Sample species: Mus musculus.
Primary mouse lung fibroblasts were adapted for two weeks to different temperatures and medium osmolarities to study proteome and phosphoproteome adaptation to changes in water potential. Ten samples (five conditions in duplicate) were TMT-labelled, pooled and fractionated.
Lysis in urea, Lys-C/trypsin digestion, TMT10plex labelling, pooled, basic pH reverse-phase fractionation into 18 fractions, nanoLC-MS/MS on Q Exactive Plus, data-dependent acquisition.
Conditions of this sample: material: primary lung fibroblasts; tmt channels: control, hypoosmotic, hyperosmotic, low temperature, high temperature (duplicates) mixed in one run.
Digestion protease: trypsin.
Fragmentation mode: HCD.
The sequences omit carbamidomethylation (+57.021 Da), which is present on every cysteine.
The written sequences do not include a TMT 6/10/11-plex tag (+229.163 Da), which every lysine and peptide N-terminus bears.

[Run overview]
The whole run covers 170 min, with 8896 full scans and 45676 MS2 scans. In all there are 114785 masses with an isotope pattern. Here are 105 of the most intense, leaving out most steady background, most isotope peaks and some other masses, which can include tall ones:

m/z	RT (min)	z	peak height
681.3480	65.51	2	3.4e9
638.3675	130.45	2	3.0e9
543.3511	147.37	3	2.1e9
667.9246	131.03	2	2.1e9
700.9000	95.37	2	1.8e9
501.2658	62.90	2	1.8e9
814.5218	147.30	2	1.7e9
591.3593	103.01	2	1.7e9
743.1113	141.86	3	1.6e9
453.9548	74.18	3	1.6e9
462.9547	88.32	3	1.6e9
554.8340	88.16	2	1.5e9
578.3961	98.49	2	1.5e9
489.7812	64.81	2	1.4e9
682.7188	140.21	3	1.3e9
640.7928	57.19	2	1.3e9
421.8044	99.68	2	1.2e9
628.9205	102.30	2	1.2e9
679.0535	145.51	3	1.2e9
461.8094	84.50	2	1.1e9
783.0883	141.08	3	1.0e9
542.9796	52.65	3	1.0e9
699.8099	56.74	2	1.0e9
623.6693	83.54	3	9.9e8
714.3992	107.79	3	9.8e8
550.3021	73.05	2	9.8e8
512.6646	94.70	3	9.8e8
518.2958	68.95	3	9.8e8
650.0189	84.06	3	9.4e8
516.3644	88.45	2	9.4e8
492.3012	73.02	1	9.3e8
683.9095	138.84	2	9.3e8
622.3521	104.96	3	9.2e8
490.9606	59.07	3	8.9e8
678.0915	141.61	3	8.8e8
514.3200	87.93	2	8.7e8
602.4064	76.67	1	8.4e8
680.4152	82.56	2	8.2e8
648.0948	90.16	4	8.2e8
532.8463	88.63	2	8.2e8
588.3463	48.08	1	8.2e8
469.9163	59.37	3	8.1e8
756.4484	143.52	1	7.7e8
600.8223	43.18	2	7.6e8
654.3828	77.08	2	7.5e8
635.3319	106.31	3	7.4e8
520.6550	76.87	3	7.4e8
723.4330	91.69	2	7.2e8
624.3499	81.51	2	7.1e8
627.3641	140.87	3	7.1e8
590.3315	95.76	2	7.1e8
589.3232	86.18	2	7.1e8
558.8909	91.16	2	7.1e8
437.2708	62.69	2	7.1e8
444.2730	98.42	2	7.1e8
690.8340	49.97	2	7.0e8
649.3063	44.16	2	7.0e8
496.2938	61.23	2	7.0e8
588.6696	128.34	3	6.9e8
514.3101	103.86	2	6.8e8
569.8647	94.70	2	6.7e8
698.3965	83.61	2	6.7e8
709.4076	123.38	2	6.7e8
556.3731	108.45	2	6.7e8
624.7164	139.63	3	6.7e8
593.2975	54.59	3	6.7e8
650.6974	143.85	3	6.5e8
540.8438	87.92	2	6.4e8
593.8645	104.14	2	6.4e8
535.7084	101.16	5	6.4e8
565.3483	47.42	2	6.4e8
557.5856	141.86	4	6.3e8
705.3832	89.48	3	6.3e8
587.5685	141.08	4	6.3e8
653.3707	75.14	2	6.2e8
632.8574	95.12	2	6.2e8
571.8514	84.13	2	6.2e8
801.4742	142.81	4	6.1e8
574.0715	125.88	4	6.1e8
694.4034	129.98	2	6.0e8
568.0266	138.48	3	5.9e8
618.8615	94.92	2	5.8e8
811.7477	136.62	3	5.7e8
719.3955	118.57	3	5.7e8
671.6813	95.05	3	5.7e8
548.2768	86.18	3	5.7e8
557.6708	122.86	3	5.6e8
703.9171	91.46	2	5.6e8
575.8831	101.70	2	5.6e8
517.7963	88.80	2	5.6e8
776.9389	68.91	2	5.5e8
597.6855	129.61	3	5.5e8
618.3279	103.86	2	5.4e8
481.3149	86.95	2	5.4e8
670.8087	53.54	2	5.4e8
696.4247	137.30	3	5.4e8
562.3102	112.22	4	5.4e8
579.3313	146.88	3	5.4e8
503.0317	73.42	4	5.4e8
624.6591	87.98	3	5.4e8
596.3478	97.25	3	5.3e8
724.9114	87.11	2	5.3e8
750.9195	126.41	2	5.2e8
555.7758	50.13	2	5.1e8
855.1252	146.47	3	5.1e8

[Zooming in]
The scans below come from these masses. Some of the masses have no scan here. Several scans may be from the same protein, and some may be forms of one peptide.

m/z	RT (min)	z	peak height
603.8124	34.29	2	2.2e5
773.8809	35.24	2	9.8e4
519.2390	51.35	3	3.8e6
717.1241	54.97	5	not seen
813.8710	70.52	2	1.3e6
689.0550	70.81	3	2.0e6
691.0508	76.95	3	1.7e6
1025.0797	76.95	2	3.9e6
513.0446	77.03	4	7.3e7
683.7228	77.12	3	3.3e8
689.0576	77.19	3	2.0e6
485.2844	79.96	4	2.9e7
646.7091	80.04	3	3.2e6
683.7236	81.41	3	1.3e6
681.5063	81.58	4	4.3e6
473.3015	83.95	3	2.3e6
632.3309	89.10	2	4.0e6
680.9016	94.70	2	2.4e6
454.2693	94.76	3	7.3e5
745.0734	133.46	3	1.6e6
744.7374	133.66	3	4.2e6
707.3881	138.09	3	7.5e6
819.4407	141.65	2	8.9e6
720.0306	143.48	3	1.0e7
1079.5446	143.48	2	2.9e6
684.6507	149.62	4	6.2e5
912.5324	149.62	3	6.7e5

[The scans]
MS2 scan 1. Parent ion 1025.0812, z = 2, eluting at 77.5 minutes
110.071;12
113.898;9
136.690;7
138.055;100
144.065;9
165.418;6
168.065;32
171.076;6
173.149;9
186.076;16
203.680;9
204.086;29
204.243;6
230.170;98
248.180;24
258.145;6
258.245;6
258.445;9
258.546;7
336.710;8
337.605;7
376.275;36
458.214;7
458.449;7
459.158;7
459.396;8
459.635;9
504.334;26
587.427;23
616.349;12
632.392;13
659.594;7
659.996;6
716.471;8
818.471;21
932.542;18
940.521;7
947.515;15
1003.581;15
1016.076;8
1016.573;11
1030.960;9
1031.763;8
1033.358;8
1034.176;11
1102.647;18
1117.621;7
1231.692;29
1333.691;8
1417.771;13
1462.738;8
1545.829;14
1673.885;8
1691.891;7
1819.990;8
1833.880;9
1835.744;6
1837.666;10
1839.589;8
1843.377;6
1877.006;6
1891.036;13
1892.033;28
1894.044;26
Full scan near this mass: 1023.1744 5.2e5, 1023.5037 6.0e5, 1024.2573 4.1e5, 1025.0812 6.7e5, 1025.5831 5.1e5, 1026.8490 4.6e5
First choice: KESEAVEWQQK
How sure: 0.99
Other candidates: -
Interpreted peaks: 376.275 = y1+, 504.334 = y2+, 632.392 = y3+, 818.471 = y4+, 947.515 = y5+, 1117.621 = y7+, 1333.691 = y9+, 1462.738 = y10+, 587.427 = b1+, 716.471 = b2+, 932.542 = b4+, 1003.581 = b5+, 1102.647 = b6+, 1231.692 = b7+, 616.349 = b7++, 1417.771 = b8+, 1545.829 = b9+, 1673.885 = b10+, 1016.076 = p-H2O++, 1016.573 = p-NH3++, 230.170 = whole tag

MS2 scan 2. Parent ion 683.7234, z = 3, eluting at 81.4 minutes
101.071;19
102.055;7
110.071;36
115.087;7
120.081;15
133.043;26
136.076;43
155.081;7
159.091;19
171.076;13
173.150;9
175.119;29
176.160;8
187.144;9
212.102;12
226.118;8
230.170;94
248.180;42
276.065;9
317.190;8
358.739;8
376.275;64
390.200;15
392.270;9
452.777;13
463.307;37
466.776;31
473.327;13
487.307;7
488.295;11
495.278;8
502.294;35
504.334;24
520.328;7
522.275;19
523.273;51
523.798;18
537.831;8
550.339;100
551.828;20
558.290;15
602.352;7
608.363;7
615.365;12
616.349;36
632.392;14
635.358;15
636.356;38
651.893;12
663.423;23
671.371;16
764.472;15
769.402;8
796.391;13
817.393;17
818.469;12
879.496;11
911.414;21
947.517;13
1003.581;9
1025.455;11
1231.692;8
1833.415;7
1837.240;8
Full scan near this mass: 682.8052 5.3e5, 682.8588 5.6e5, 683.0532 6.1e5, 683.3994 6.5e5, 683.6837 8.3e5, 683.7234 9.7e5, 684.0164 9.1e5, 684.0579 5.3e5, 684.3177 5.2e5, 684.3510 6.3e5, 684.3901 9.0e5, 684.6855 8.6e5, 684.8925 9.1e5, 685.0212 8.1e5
The same neutral mass as scan 1, in a different charge state, but 4 min later. Recurring here: that scan's b5+, b7+, b7++, y1+, y2+, y3+, y4+ and y5+.
First choice: KESEAVEWQQK
How sure: 0.99
Other candidates: -
Interpreted peaks: 376.275 = y1+, 504.334 = y2+, 632.392 = y3+, 818.469 = y4+, 947.517 = y5+, 523.798 = y6++, 358.739 = b2++, 466.776 = b4++, 1003.581 = b5+, 502.294 = b5++, 551.828 = b6++, 1231.692 = b7+, 616.349 = b7++, 487.307 = y2-NH3+, 615.365 = y3-NH3+, 101.071 = Q immonium, 102.055 = E immonium, 159.091 = W immonium, 230.170 = whole tag

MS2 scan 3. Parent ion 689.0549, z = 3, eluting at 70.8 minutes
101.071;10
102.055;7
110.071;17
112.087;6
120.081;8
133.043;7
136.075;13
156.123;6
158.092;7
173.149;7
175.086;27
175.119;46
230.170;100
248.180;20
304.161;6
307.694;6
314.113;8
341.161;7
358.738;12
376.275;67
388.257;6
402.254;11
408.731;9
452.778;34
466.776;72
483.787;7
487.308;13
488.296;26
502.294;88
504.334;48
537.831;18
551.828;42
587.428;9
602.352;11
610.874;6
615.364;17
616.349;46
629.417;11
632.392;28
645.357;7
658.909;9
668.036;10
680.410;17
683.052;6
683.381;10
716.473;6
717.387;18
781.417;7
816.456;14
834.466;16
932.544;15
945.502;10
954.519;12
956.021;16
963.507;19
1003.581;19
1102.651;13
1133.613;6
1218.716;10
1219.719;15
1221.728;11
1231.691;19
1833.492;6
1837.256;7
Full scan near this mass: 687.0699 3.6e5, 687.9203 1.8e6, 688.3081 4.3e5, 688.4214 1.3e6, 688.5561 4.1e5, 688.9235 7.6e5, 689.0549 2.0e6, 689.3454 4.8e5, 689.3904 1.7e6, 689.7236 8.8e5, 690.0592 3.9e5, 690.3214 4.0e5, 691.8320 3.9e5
Relative to scan 2, the neutral mass is about 15.99 Da heavier. The peaks in common include that scan's b5+, b5++, b6++, b7+, b7++, y1+, y2+ and y3+. Shifted by that mass: that scan's y4+ to 834.466, y5+ to 963.507.
First choice: KESEAVEW(+15.99)QQK
How sure: 0.90
Other candidates: -
Interpreted peaks: 376.275 = y1+, 504.334 = y2+, 632.392 = y3+, 834.466 = y4+, 963.507 = y5+, 1133.613 = y7+, 587.428 = b1+, 716.473 = b2+, 358.738 = b2++, 402.254 = b3++, 932.544 = b4+, 466.776 = b4++, 1003.581 = b5+, 502.294 = b5++, 1102.651 = b6+, 551.828 = b6++, 1231.691 = b7+, 616.349 = b7++, 717.387 = b8++, 781.417 = b9++, 487.308 = y2-NH3+, 615.364 = y3-NH3+, 816.456 = y4-H2O+, 945.502 = y5-H2O+, 683.052 = p-H2O+++, 683.381 = p-NH3+++, 101.071 = Q immonium, 102.055 = E immonium, 230.170 = whole tag

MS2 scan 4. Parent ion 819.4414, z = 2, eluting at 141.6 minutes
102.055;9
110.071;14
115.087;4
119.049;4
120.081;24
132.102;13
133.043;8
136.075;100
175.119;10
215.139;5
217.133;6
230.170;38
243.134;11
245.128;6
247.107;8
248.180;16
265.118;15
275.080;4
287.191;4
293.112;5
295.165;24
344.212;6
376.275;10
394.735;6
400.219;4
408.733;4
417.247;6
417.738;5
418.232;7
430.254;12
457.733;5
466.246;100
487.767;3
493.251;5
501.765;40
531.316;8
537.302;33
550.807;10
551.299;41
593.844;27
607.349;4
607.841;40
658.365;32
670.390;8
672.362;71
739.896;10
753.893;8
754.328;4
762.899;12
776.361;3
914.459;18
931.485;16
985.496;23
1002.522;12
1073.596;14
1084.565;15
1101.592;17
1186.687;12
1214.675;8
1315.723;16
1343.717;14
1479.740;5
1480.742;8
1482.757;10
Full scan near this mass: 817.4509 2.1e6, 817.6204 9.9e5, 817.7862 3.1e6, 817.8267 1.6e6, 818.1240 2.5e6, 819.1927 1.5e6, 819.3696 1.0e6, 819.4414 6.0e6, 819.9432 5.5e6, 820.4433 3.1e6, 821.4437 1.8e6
First choice: GMLREDAVLEYL
How sure: 0.99
Other candidates: -
Interpreted peaks: 132.102 = y1+, 295.165 = y2+, 287.191 = b1+, 418.232 = b2+, 531.316 = b3+, 931.485 = b6+, 466.246 = b6++, 1002.522 = b7+, 501.765 = b7++, 1101.592 = b8+, 551.299 = b8++, 1214.675 = b9+, 607.841 = b9++, 1343.717 = b10+, 672.362 = b10++, 753.893 = b11++, 400.219 = b2-H2O+, 670.390 = b4-NH3+, 914.459 = b6-NH3+, 457.733 = b6-NH3++, 985.496 = b7-NH3+, 493.251 = b7-NH3++, 1084.565 = b8-NH3+, 1073.596 = a8+, 1186.687 = a9+, 1315.723 = a10+, 215.139 = internal LE-CO, 243.134 = internal LE, 265.118 = internal EY-CO, 293.112 = internal EY, 102.055 = E immonium, 136.075 = Y immonium, 230.170 = whole tag

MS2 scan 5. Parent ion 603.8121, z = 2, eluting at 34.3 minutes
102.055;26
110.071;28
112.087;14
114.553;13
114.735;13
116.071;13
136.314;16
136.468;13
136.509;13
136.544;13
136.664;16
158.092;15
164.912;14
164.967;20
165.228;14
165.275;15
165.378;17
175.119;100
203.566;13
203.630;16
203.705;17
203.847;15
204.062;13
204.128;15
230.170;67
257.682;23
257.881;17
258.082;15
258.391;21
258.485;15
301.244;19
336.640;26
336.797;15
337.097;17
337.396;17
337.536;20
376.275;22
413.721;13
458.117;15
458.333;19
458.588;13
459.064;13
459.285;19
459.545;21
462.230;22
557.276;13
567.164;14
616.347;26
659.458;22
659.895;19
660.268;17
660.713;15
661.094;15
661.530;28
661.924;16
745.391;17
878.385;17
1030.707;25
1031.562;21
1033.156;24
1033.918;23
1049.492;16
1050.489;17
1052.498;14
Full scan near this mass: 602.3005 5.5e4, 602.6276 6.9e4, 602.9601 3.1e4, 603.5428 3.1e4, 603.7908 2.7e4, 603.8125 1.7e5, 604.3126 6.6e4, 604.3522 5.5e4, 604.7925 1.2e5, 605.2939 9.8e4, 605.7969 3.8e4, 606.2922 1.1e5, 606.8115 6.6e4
First choice: VSAEETADR
How sure: 0.98
Other candidates: -
Interpreted peaks: 175.119 = y1+, 462.230 = y4+, 878.385 = y8+, 616.347 = b4+, 745.391 = b5+, 158.092 = y1-NH3+, 301.244 = a1+, 102.055 = E immonium, 112.087 = R-NH3 immonium, 230.170 = whole tag

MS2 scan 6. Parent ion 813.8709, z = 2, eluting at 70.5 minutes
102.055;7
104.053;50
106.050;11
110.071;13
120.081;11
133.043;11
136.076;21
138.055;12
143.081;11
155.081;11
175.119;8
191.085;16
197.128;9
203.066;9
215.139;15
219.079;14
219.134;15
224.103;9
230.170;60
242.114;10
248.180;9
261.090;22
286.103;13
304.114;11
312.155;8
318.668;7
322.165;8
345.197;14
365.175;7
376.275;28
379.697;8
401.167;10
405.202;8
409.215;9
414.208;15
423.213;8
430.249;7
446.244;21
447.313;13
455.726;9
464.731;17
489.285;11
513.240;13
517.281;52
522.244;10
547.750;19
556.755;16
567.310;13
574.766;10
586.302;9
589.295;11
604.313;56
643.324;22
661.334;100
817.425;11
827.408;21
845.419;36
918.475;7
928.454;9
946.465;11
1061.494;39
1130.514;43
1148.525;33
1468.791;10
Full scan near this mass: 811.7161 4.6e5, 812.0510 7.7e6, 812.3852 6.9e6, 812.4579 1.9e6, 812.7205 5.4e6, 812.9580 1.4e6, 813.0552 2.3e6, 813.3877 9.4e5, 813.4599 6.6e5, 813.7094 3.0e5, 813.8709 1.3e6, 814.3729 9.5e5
First choice: DTASGPSTDSMELS
How sure: 0.99
Other candidates: -
Interpreted peaks: 106.050 = y1+, 219.134 = y2+, 345.197 = b1+, 446.244 = b2+, 517.281 = b3+, 604.313 = b4+, 661.334 = b5+, 845.419 = b7+, 946.465 = b8+, 1061.494 = b9+, 1148.525 = b10+, 586.302 = b4-H2O+, 643.324 = b5-H2O+, 827.408 = b7-H2O+, 928.454 = b8-H2O+, 1130.514 = b10-H2O+, 489.285 = a3+, 817.425 = a7+, 918.475 = a8+, 155.081 = internal GP, 191.085 = internal SM-CO, 203.066 = internal DS, 219.079 = internal SM, 224.103 = internal SGP-H2O, 242.114 = internal SGP, 261.090 = internal ME, 286.103 = internal STD-H2O, 304.114 = internal STD, 401.167 = internal PSTD, 102.055 = E immonium, 104.053 = M immonium, 230.170 = whole tag

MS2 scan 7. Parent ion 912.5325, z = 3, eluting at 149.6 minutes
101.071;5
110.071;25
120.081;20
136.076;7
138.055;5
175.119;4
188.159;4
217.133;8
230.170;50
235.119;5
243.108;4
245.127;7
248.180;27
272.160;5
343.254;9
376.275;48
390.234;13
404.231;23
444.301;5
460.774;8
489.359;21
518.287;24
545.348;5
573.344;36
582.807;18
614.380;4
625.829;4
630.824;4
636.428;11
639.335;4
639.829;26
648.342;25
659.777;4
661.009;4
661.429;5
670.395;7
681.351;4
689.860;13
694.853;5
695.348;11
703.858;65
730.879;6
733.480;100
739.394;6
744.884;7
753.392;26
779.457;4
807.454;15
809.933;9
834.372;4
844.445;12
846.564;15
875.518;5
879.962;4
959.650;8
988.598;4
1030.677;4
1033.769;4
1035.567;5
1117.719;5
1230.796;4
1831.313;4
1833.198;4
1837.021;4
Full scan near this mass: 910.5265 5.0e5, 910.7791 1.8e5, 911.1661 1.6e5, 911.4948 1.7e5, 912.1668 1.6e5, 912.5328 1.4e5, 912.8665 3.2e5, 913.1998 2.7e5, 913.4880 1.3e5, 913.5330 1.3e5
First choice: LTEPHLDENQVLSALLPFLK
How sure: 0.99
Other candidates: -
Interpreted peaks: 376.275 = y1+, 489.359 = y2+, 636.428 = y3+, 733.480 = y4+, 846.564 = y5+, 959.650 = y6+, 1030.677 = y7+, 1117.719 = y8+, 1230.796 = y9+, 343.254 = b1+, 444.301 = b2+, 573.344 = b3+, 670.395 = b4+, 807.454 = b5+, 404.231 = b5++, 460.774 = b6++, 1035.567 = b7+, 518.287 = b7++, 582.807 = b8++, 639.829 = b9++, 703.858 = b10++, 753.392 = b11++, 809.933 = b12++, 630.824 = b9-H2O++, 694.853 = b10-H2O++, 695.348 = b10-NH3++, 744.884 = b11-NH3++, 844.445 = b13-H2O++, 879.962 = b14-H2O++, 545.348 = a3+, 779.457 = a5+, 217.133 = internal PF-CO, 235.119 = internal PH, 243.108 = internal NQ, 245.127 = internal PF, 272.160 = internal LSA, 101.071 = Q immonium, 110.071 = H immonium, 120.081 = F immonium, 230.170 = whole tag

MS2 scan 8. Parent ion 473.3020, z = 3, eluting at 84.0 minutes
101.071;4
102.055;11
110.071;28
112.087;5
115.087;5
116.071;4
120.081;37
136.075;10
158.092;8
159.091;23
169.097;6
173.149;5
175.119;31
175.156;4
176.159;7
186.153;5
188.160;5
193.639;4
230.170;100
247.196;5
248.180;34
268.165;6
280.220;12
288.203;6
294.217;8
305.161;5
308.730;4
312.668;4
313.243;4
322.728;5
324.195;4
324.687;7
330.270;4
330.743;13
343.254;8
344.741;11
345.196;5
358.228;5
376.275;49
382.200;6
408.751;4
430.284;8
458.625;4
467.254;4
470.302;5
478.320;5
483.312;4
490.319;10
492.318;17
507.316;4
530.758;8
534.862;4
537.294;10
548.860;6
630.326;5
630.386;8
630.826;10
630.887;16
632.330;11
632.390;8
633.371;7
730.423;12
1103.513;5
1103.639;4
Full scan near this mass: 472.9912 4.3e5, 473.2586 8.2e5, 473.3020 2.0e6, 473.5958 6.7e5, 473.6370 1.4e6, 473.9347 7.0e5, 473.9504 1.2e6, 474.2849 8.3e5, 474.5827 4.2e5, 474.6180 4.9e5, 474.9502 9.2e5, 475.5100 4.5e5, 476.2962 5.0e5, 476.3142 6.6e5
First choice: KTPPTLFR
How sure: 0.99
Other candidates: -
Interpreted peaks: 175.119 = y1+, 633.371 = y5+, 730.423 = y6+, 294.217 = b1++, 344.741 = b2++, 492.318 = b5++, 548.860 = b6++, 158.092 = y1-NH3+, 305.161 = y2-NH3+, 483.312 = b5-H2O++, 112.087 = R-NH3 immonium, 120.081 = F immonium, 230.170 = whole tag

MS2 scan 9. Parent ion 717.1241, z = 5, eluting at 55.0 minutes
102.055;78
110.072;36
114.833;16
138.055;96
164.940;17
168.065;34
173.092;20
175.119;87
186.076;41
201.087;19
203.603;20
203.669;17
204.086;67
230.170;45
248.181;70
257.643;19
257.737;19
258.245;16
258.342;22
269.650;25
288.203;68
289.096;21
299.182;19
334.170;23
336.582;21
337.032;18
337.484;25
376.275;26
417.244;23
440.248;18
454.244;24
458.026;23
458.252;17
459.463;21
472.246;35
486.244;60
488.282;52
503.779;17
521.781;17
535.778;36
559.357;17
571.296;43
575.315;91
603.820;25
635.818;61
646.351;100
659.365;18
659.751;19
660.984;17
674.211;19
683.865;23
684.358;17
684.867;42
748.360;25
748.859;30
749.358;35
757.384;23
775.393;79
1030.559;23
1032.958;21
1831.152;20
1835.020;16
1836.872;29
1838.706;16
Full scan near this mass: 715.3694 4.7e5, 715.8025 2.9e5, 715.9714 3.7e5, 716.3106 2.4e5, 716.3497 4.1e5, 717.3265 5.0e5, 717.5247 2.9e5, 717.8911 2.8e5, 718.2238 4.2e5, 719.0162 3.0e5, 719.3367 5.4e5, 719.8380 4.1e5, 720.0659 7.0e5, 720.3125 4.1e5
First choice: TAM(+15.99)STPHVAEPAENEHDEQDENGAEASAELR at M+1
How sure: 0.75
Other candidates: -
Interpreted peaks: 175.119 = y1+, 288.203 = y2+, 417.244 = y3+, 488.282 = y4+, 575.315 = y5+, 646.351 = y6+, 775.393 = y7+, 486.244 = b7++, 535.778 = b8++, 571.296 = b9++, 635.818 = b10++, 757.384 = y7-H2O+, 102.055 = E immonium, 110.072 = H immonium, 230.170 = whole tag

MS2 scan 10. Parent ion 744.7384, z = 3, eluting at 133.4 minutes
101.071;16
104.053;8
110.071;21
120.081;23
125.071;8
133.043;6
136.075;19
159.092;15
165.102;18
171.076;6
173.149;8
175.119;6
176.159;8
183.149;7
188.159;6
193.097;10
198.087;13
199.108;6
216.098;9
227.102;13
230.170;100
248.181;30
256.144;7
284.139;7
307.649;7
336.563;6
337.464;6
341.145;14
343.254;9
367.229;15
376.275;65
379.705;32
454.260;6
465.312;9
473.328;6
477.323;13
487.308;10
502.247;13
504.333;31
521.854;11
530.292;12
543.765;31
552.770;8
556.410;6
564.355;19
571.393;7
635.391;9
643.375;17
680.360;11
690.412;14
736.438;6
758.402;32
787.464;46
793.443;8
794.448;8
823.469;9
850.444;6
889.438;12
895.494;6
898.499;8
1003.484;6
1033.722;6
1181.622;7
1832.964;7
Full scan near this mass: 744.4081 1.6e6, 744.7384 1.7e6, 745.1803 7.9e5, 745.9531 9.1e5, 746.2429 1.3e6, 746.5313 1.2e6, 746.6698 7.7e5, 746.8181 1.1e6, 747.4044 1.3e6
First choice: HYLDMNTVLQPWQK at M+1
How sure: 0.99
Other candidates: -
Interpreted peaks: 376.275 = y1+, 504.333 = y2+, 690.412 = y3+, 787.464 = y4+, 367.229 = b1+, 530.292 = b2+, 643.375 = b3+, 758.402 = b4+, 379.705 = b4++, 889.438 = b5+, 1003.484 = b6+, 502.247 = b6++, 552.770 = b7++, 487.308 = y2-NH3+, 898.499 = y5-NH3+, 543.765 = b7-H2O++, 198.087 = internal NT-H2O, 216.098 = internal NT, 256.144 = internal PW-CO, 284.139 = internal PW, 101.071 = Q immonium, 104.053 = M immonium, 110.071 = H immonium, 136.075 = Y immonium, 159.092 = W immonium, 230.170 = whole tag

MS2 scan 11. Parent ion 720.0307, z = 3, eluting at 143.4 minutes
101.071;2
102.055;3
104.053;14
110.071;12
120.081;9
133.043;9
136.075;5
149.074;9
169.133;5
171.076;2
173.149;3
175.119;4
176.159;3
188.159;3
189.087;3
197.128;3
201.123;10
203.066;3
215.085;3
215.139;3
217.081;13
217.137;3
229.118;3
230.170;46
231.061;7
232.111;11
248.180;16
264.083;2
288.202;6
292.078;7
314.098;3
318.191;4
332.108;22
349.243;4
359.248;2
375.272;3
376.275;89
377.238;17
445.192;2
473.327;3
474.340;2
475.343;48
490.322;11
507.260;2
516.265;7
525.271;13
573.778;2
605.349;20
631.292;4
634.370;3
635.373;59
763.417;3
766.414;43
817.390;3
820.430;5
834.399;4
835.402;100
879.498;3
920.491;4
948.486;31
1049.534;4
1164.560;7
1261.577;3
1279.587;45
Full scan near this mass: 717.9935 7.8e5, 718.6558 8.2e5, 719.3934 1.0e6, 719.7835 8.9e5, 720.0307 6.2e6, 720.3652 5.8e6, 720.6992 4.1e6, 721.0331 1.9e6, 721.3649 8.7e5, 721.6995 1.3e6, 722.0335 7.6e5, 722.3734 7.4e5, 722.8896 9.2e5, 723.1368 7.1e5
First choice: FLDDDLTDDIMCVK
How sure: 0.99
Other candidates: -
Interpreted peaks: 376.275 = y1+, 475.343 = y2+, 635.373 = y3+, 318.191 = y3++, 766.414 = y4+, 879.498 = y5+, 377.238 = b1+, 490.322 = b2+, 605.349 = b3+, 835.402 = b5+, 948.486 = b6+, 1049.534 = b7+, 1164.560 = b8+, 1279.587 = b9+, 359.248 = y1-NH3+, 817.390 = b5-H2O+, 1261.577 = b9-H2O+, 349.243 = a1+, 920.491 = a6+, 189.087 = internal TD-CO, 197.128 = internal LT-H2O, 201.123 = internal LD-CO, 203.066 = internal DD-CO, 215.139 = internal LT, 217.081 = internal TD, 229.118 = internal LD, 231.061 = internal DD, 264.083 = internal MC-CO, 292.078 = internal MC, 314.098 = internal TDD-H2O, 332.108 = internal TDD, 445.192 = internal DDLT, 104.053 = M immonium, 120.081 = F immonium, 133.043 = C(cam) immonium, 230.170 = whole tag

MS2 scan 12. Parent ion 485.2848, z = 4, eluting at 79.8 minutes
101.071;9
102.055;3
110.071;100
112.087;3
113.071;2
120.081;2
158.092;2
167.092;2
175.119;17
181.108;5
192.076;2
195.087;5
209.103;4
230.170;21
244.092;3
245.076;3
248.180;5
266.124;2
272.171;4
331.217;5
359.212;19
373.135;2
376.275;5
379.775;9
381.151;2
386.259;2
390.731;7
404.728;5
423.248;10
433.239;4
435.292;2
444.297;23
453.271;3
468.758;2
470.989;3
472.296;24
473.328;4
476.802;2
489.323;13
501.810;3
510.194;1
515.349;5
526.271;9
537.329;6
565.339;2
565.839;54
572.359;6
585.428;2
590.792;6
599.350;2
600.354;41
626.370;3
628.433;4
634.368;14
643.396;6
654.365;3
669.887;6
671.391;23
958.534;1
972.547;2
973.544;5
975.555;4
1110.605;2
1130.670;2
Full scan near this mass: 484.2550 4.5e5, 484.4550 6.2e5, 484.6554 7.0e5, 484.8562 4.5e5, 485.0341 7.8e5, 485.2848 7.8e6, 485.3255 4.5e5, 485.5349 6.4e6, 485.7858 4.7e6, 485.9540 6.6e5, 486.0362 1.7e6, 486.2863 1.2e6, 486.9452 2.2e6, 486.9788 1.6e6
First choice: ELQAHGADELLKR
How sure: 0.99
Other candidates: -
Interpreted peaks: 175.119 = y1+, 379.775 = y4++, 444.297 = y5++, 501.810 = y6++, 537.329 = y7++, 1130.670 = y8+, 565.839 = y8++, 634.368 = y9++, 423.248 = y9+++, 669.887 = y10++, 359.212 = b1+, 472.296 = b2+, 600.354 = b3+, 671.391 = b4+, 404.728 = b5++, 433.239 = b6++, 468.758 = b7++, 526.271 = b8++, 590.792 = b9++, 158.092 = y1-NH3+, 515.349 = y2-NH3+, 628.433 = y3-NH3+, 435.292 = y5-H2O++, 654.365 = b4-NH3+, 331.217 = a1+, 572.359 = a3+, 643.396 = a4+, 167.092 = internal HG-CO, 181.108 = internal AH-CO, 195.087 = internal HG, 209.103 = internal AH, 244.092 = internal GAD, 245.076 = internal DE, 266.124 = internal AHG, 373.135 = internal GADE, 381.151 = internal HGAD, 101.071 = Q immonium, 102.055 = E immonium, 110.071 = H immonium, 112.087 = R-NH3 immonium, 230.170 = whole tag

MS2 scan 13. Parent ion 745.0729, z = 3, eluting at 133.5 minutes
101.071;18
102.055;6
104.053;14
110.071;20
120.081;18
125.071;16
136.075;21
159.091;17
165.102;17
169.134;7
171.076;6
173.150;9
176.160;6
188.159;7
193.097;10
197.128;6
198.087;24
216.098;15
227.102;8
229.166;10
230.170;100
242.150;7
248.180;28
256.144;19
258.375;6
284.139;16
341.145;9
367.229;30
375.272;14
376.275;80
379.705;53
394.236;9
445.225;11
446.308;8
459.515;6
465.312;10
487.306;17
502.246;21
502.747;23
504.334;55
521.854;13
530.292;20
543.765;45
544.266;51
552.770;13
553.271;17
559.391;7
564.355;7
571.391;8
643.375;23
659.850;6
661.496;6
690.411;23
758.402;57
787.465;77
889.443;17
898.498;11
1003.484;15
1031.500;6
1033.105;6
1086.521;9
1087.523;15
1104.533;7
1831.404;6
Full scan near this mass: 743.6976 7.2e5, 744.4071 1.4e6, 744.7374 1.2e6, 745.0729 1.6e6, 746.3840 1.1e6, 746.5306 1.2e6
First choice: HYLDMNTVLQPWQK at M+2
How sure: 0.98
Other candidates: -
Interpreted peaks: 376.275 = y1+, 504.334 = y2+, 690.411 = y3+, 787.465 = y4+, 394.236 = y4++, 367.229 = b1+, 530.292 = b2+, 643.375 = b3+, 758.402 = b4+, 379.705 = b4++, 889.443 = b5+, 445.225 = b5++, 1003.484 = b6+, 502.246 = b6++, 1104.533 = b7+, 552.770 = b7++, 487.306 = y2-NH3+, 898.498 = y5-NH3+, 1086.521 = b7-H2O+, 543.765 = b7-H2O++, 198.087 = internal NT-H2O, 216.098 = internal NT, 242.150 = internal LQ, 256.144 = internal PW-CO, 284.139 = internal PW, 101.071 = Q immonium, 104.053 = M immonium, 110.071 = H immonium, 136.075 = Y immonium, 159.091 = W immonium, 230.170 = whole tag, 502.747 = b6++ isotope, 544.266 = b7-H2O++ isotope, 553.271 = b7++ isotope, 1087.523 = b7-H2O+ isotope

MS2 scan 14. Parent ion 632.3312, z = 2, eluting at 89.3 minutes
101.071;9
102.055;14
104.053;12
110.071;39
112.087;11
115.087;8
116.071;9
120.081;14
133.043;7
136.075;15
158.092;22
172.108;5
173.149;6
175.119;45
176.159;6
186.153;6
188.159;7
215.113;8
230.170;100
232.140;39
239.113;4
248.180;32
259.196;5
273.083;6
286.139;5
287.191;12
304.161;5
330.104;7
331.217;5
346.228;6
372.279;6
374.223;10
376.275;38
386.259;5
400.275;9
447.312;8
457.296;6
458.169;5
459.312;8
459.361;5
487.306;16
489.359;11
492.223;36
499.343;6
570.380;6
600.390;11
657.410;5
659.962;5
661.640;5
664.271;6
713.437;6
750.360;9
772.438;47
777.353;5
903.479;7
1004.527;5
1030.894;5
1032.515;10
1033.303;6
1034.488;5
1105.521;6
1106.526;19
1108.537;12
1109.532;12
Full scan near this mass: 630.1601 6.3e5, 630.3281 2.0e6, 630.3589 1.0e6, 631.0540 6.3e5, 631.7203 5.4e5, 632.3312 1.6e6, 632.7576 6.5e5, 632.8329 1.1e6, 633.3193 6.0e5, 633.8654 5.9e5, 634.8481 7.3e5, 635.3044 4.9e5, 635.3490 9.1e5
First choice: GSLLGDMEGR
How sure: 0.99
Other candidates: -
Interpreted peaks: 175.119 = y1+, 232.140 = y2+, 492.223 = y4+, 664.271 = y6+, 777.353 = y7+, 287.191 = b1+, 374.223 = b2+, 487.306 = b3+, 600.390 = b4+, 657.410 = b5+, 772.438 = b6+, 903.479 = b7+, 1032.515 = b8+, 158.092 = y1-NH3+, 215.113 = y2-NH3+, 259.196 = a1+, 346.228 = a2+, 459.312 = a3+, 1004.527 = a8+, 286.139 = internal LGD, 102.055 = E immonium, 104.053 = M immonium, 112.087 = R-NH3 immonium, 230.170 = whole tag

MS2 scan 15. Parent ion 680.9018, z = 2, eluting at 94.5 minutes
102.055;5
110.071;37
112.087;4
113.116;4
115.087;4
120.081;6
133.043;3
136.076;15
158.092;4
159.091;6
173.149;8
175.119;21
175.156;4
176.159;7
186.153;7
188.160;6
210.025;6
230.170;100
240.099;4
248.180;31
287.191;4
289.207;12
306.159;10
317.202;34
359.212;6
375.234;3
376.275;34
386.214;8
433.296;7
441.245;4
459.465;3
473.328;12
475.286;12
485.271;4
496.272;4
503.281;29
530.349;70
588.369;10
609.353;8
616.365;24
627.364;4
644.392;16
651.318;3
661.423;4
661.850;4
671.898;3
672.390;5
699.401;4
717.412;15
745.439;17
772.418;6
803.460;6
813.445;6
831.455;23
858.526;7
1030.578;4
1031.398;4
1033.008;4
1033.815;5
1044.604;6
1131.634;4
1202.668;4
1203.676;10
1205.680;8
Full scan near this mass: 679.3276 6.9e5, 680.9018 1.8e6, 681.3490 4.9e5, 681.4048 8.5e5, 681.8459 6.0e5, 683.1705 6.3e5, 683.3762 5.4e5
First choice: SWLTNPGK
How sure: 0.99
Other candidates: -
Interpreted peaks: 376.275 = y1+, 433.296 = y2+, 530.349 = y3+, 644.392 = y4+, 745.439 = y5+, 858.526 = y6+, 1044.604 = y7+, 317.202 = b1+, 503.281 = b2+, 616.365 = b3+, 717.412 = b4+, 831.455 = b5+, 627.364 = y4-NH3+, 485.271 = b2-H2O+, 699.401 = b4-H2O+, 813.445 = b5-H2O+, 289.207 = a1+, 475.286 = a2+, 588.369 = a3+, 803.460 = a5+, 671.898 = p-H2O++, 672.390 = p-NH3++, 159.091 = W immonium, 230.170 = whole tag

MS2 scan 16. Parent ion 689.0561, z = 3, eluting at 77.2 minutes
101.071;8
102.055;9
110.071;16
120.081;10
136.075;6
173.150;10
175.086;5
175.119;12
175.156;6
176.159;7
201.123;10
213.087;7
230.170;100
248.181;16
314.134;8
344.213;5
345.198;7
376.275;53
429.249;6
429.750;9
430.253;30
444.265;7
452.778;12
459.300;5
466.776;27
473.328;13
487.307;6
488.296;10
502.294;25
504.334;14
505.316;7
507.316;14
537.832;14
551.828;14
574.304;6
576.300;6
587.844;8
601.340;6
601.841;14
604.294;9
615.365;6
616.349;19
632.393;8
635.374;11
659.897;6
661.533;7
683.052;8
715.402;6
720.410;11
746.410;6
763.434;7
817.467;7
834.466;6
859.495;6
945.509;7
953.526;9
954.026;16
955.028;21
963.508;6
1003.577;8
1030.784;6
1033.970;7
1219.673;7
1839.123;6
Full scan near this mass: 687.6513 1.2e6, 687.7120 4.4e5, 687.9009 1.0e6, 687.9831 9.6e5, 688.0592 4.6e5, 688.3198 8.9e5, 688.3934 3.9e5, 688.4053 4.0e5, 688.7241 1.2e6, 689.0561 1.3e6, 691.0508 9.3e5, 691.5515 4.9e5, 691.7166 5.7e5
The same precursor as scan 3, but 6 min later. Recurring here: scan 3's b5++, b6++, b7++, y1+, y2+, y3+, y4+ and y5+.
First choice: KESEAVEW(+15.99)QQK
How sure: 0.90
Other candidates: -
Interpreted peaks: 376.275 = y1+, 504.334 = y2+, 632.393 = y3+, 834.466 = y4+, 963.508 = y5+, 466.776 = b4++, 1003.577 = b5+, 502.294 = b5++, 551.828 = b6++, 616.349 = b7++, 487.307 = y2-NH3+, 615.365 = y3-NH3+, 683.052 = p-H2O+++, 101.071 = Q immonium, 102.055 = E immonium, 230.170 = whole tag

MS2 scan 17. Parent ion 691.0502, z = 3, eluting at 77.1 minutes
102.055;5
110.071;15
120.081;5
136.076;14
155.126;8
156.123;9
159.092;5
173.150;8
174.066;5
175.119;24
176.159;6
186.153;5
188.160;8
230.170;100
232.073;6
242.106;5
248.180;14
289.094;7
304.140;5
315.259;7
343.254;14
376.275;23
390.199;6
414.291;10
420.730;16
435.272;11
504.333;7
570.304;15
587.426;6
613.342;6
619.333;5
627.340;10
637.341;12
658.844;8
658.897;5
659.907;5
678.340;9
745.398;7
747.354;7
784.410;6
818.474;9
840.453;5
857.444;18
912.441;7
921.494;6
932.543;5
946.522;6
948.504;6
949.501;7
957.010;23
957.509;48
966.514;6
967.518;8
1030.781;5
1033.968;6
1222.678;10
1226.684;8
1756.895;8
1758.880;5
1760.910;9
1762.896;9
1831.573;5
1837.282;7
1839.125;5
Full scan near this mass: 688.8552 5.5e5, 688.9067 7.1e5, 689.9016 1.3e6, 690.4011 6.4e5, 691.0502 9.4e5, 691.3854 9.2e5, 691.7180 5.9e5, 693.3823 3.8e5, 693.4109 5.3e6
First choice: KESEAVEWQQK with a sodium ion in place of a proton (+21.982 Da) (unlocalised)
How sure: 0.40
Other candidates: -
Interpreted peaks: 376.275 = y1+, 504.333 = y2+, 818.474 = y4+, 570.304 = y7++, 678.340 = y9++, 587.426 = b1+, 932.543 = b4+, 627.340 = b7++, 784.410 = b9++, 102.055 = E immonium, 159.092 = W immonium, 230.170 = whole tag

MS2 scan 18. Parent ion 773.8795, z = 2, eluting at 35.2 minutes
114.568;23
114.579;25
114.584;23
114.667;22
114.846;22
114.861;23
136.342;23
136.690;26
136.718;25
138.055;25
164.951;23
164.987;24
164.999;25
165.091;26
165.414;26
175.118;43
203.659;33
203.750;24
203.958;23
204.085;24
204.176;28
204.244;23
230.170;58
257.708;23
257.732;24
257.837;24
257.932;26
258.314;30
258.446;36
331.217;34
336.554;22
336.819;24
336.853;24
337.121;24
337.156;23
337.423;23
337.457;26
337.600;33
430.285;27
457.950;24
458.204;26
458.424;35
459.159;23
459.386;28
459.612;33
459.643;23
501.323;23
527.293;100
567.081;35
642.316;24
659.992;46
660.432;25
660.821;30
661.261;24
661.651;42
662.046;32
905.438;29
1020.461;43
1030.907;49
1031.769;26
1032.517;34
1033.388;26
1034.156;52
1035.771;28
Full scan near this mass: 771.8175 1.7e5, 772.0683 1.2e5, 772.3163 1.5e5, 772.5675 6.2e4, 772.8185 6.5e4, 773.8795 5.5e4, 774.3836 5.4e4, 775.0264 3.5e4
First choice: TVASSDDDSPPAR
How sure: 0.70
Other candidates: -
Interpreted peaks: 175.118 = y1+, 527.293 = y5+, 642.316 = y6+, 331.217 = b1+, 430.285 = b2+, 501.323 = b3+, 905.438 = b7+, 1020.461 = b8+, 230.170 = whole tag

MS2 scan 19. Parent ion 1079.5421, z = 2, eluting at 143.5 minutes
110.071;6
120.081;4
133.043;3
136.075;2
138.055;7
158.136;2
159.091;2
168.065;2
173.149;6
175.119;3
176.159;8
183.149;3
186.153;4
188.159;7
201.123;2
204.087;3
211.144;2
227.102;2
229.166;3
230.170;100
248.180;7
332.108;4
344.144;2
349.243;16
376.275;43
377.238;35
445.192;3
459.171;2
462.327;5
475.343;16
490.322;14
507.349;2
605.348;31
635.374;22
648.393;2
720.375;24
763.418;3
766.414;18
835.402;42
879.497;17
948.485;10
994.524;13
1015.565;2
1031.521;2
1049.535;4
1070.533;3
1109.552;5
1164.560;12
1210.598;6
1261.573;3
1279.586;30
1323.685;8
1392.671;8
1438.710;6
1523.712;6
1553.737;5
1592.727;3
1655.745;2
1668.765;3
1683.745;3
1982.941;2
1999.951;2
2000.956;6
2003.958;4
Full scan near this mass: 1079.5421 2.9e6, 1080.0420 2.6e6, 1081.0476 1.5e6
The same neutral mass as scan 11, in a different charge state and at about the same time. Shared peaks include scan 11's b7+, b8+, b9+, y1+, y2+, y3+, y4+ and y5+.
First choice: FLDDDLTDDIMCVK
How sure: 0.99
Other candidates: -
Interpreted peaks: 376.275 = y1+, 475.343 = y2+, 635.374 = y3+, 766.414 = y4+, 879.497 = y5+, 994.524 = y6+, 1109.552 = y7+, 1210.598 = y8+, 1323.685 = y9+, 1438.710 = y10+, 1553.737 = y11+, 1668.765 = y12+, 377.238 = b1+, 490.322 = b2+, 605.348 = b3+, 720.375 = b4+, 835.402 = b5+, 948.485 = b6+, 1049.535 = b7+, 1164.560 = b8+, 1279.586 = b9+, 1392.671 = b10+, 1523.712 = b11+, 1683.745 = b12+, 1031.521 = b7-H2O+, 1261.573 = b9-H2O+, 349.243 = a1+, 462.327 = a2+, 1655.745 = a12+, 1070.533 = p-H2O++, 332.108 = internal TDD, 344.144 = internal LDD, 445.192 = internal DDLT, 459.171 = internal LDDD, 120.081 = F immonium, 133.043 = C(cam) immonium, 230.170 = whole tag

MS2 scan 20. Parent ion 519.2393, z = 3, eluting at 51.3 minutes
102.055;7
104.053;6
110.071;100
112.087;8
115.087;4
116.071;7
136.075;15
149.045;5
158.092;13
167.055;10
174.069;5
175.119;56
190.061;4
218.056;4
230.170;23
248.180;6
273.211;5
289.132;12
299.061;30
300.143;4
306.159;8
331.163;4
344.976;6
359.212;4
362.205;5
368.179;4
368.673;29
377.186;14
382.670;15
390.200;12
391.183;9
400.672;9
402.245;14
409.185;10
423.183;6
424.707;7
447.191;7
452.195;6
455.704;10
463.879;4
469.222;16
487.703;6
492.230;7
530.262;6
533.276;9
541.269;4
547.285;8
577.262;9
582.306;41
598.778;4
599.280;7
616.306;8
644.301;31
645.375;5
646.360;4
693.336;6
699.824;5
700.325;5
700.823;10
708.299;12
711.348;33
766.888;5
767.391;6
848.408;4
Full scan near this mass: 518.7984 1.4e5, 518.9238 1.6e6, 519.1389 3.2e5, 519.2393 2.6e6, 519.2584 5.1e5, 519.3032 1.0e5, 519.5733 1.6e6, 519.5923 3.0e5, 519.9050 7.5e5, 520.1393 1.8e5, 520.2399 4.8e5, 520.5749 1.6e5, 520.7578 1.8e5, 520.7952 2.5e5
First choice: CM(+15.99)GNHELYMR
How sure: 0.99
Other candidates: -
Interpreted peaks: 175.119 = y1+, 306.159 = y2+, 469.222 = y3+, 582.306 = y4+, 711.348 = y5+, 848.408 = y6+, 424.707 = y6++, 390.200 = b1+, 708.299 = b4+, 423.183 = b5++, 487.703 = b6++, 158.092 = y1-NH3+, 289.132 = y2-NH3+, 452.195 = y3-NH3+, 693.336 = y5-H2O+, 530.262 = b3-CH4SO+, 644.301 = b4-CH4SO+, 362.205 = a1+, 102.055 = E immonium, 104.053 = M immonium, 110.071 = H immonium, 112.087 = R-NH3 immonium, 136.075 = Y immonium, 230.170 = whole tag

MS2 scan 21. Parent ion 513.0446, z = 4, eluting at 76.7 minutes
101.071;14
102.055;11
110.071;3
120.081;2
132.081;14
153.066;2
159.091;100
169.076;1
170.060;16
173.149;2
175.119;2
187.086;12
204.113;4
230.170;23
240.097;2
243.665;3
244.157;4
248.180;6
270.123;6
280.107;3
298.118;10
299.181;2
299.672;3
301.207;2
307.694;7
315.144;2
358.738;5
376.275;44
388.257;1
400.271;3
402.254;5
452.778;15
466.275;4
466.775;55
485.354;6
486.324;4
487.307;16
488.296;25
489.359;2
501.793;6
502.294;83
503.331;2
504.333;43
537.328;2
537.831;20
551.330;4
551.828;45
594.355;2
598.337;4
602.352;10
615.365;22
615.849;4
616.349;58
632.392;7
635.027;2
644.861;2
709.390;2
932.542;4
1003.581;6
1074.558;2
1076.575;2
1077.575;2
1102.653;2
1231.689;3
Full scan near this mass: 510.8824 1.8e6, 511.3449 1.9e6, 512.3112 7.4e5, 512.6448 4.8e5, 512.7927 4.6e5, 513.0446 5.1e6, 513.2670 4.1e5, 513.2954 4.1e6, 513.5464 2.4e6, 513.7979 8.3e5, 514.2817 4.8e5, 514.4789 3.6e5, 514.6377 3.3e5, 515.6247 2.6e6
Same neutral mass as scan 2, at another charge, but 5 min earlier. The peaks in common include that scan's b5+, b5++, b6++, b7+, b7++, y1+, y2+ and y3+.
First choice: KESEAVEWQQK
How sure: 0.99
Other candidates: -
Interpreted peaks: 376.275 = y1+, 504.333 = y2+, 632.392 = y3+, 358.738 = b2++, 402.254 = b3++, 932.542 = b4+, 466.775 = b4++, 1003.581 = b5+, 502.294 = b5++, 1102.653 = b6+, 551.828 = b6++, 1231.689 = b7+, 616.349 = b7++, 709.390 = b8++, 486.324 = y2-H2O+, 487.307 = y2-NH3+, 244.157 = y2-NH3++, 615.365 = y3-NH3+, 315.144 = internal WQ, 101.071 = Q immonium, 102.055 = E immonium, 159.091 = W immonium, 230.170 = whole tag

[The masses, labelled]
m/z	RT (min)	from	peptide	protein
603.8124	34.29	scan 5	VSAEETADR	Rnf213
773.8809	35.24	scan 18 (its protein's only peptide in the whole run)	TVASSDDDSPPAR (uncertain)	Bcl9, if the peptide is right (rests on one peptide)
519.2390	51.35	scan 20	CM(+15.99)GNHELYMR	Msn (or a close relative)
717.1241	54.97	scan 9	TAM(+15.99)STPHVAEPAENEHDEQDENGAEASAELR at M+1 (uncertain)	Msn, if the peptide is right
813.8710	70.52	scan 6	DTASGPSTDSMELS	Cand2
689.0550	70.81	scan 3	KESEAVEW(+15.99)QQK	Msn
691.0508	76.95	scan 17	KESEAVEWQQK with a sodium ion in place of a proton (+21.982 Da) (unlocalised) (only a guess)	Msn, if the peptide is right
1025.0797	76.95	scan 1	KESEAVEWQQK	Msn
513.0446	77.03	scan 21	KESEAVEWQQK	Msn
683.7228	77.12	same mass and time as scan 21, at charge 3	KESEAVEWQQK	Msn
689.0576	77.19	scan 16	KESEAVEW(+15.99)QQK	Msn
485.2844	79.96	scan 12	ELQAHGADELLKR	Arpc2
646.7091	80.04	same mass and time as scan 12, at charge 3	ELQAHGADELLKR	Arpc2
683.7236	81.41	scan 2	KESEAVEWQQK	Msn
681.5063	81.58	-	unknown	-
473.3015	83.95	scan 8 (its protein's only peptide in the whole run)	KTPPTLFR	Atp8a2 (rests on one peptide)
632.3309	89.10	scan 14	GSLLGDMEGR	Rnf213
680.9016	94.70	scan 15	SWLTNPGK	Rnf213
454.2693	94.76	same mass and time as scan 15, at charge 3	SWLTNPGK	Rnf213
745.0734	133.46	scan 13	HYLDMNTVLQPWQK at M+2	Rnf213
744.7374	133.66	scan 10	HYLDMNTVLQPWQK at M+1	Rnf213
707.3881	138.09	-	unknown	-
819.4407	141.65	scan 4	GMLREDAVLEYL	Msn
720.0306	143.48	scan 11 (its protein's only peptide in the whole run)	FLDDDLTDDIMCVK	LALBA of Bos taurus, a contaminant (rests on one peptide)
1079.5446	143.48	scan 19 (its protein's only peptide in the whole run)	FLDDDLTDDIMCVK	LALBA of Bos taurus, a contaminant (rests on one peptide)
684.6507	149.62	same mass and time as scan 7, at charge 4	LTEPHLDENQVLSALLPFLK	Rnf213
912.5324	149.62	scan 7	LTEPHLDENQVLSALLPFLK	Rnf213

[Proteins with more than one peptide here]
- Scans 1, 2, 3, 4, 16, 20 and 21: 3 peptides of Moesin (Msn, P26041). These scans cover residues 181-192, 284-293 and 438-448 of its 577 residues. 1 of the peptides could also come from a close relative. Scans 9 and 17 may belong here too.
- Scans 5, 7, 10, 13, 14 and 15: 5 peptides of E3 ubiquitin-protein ligase RNF213 (Rnf213, E9Q555). These scans cover residues 928-937, 1987-2006, 2508-2516, 3131-3144 and 3323-3330 of its 5148 residues.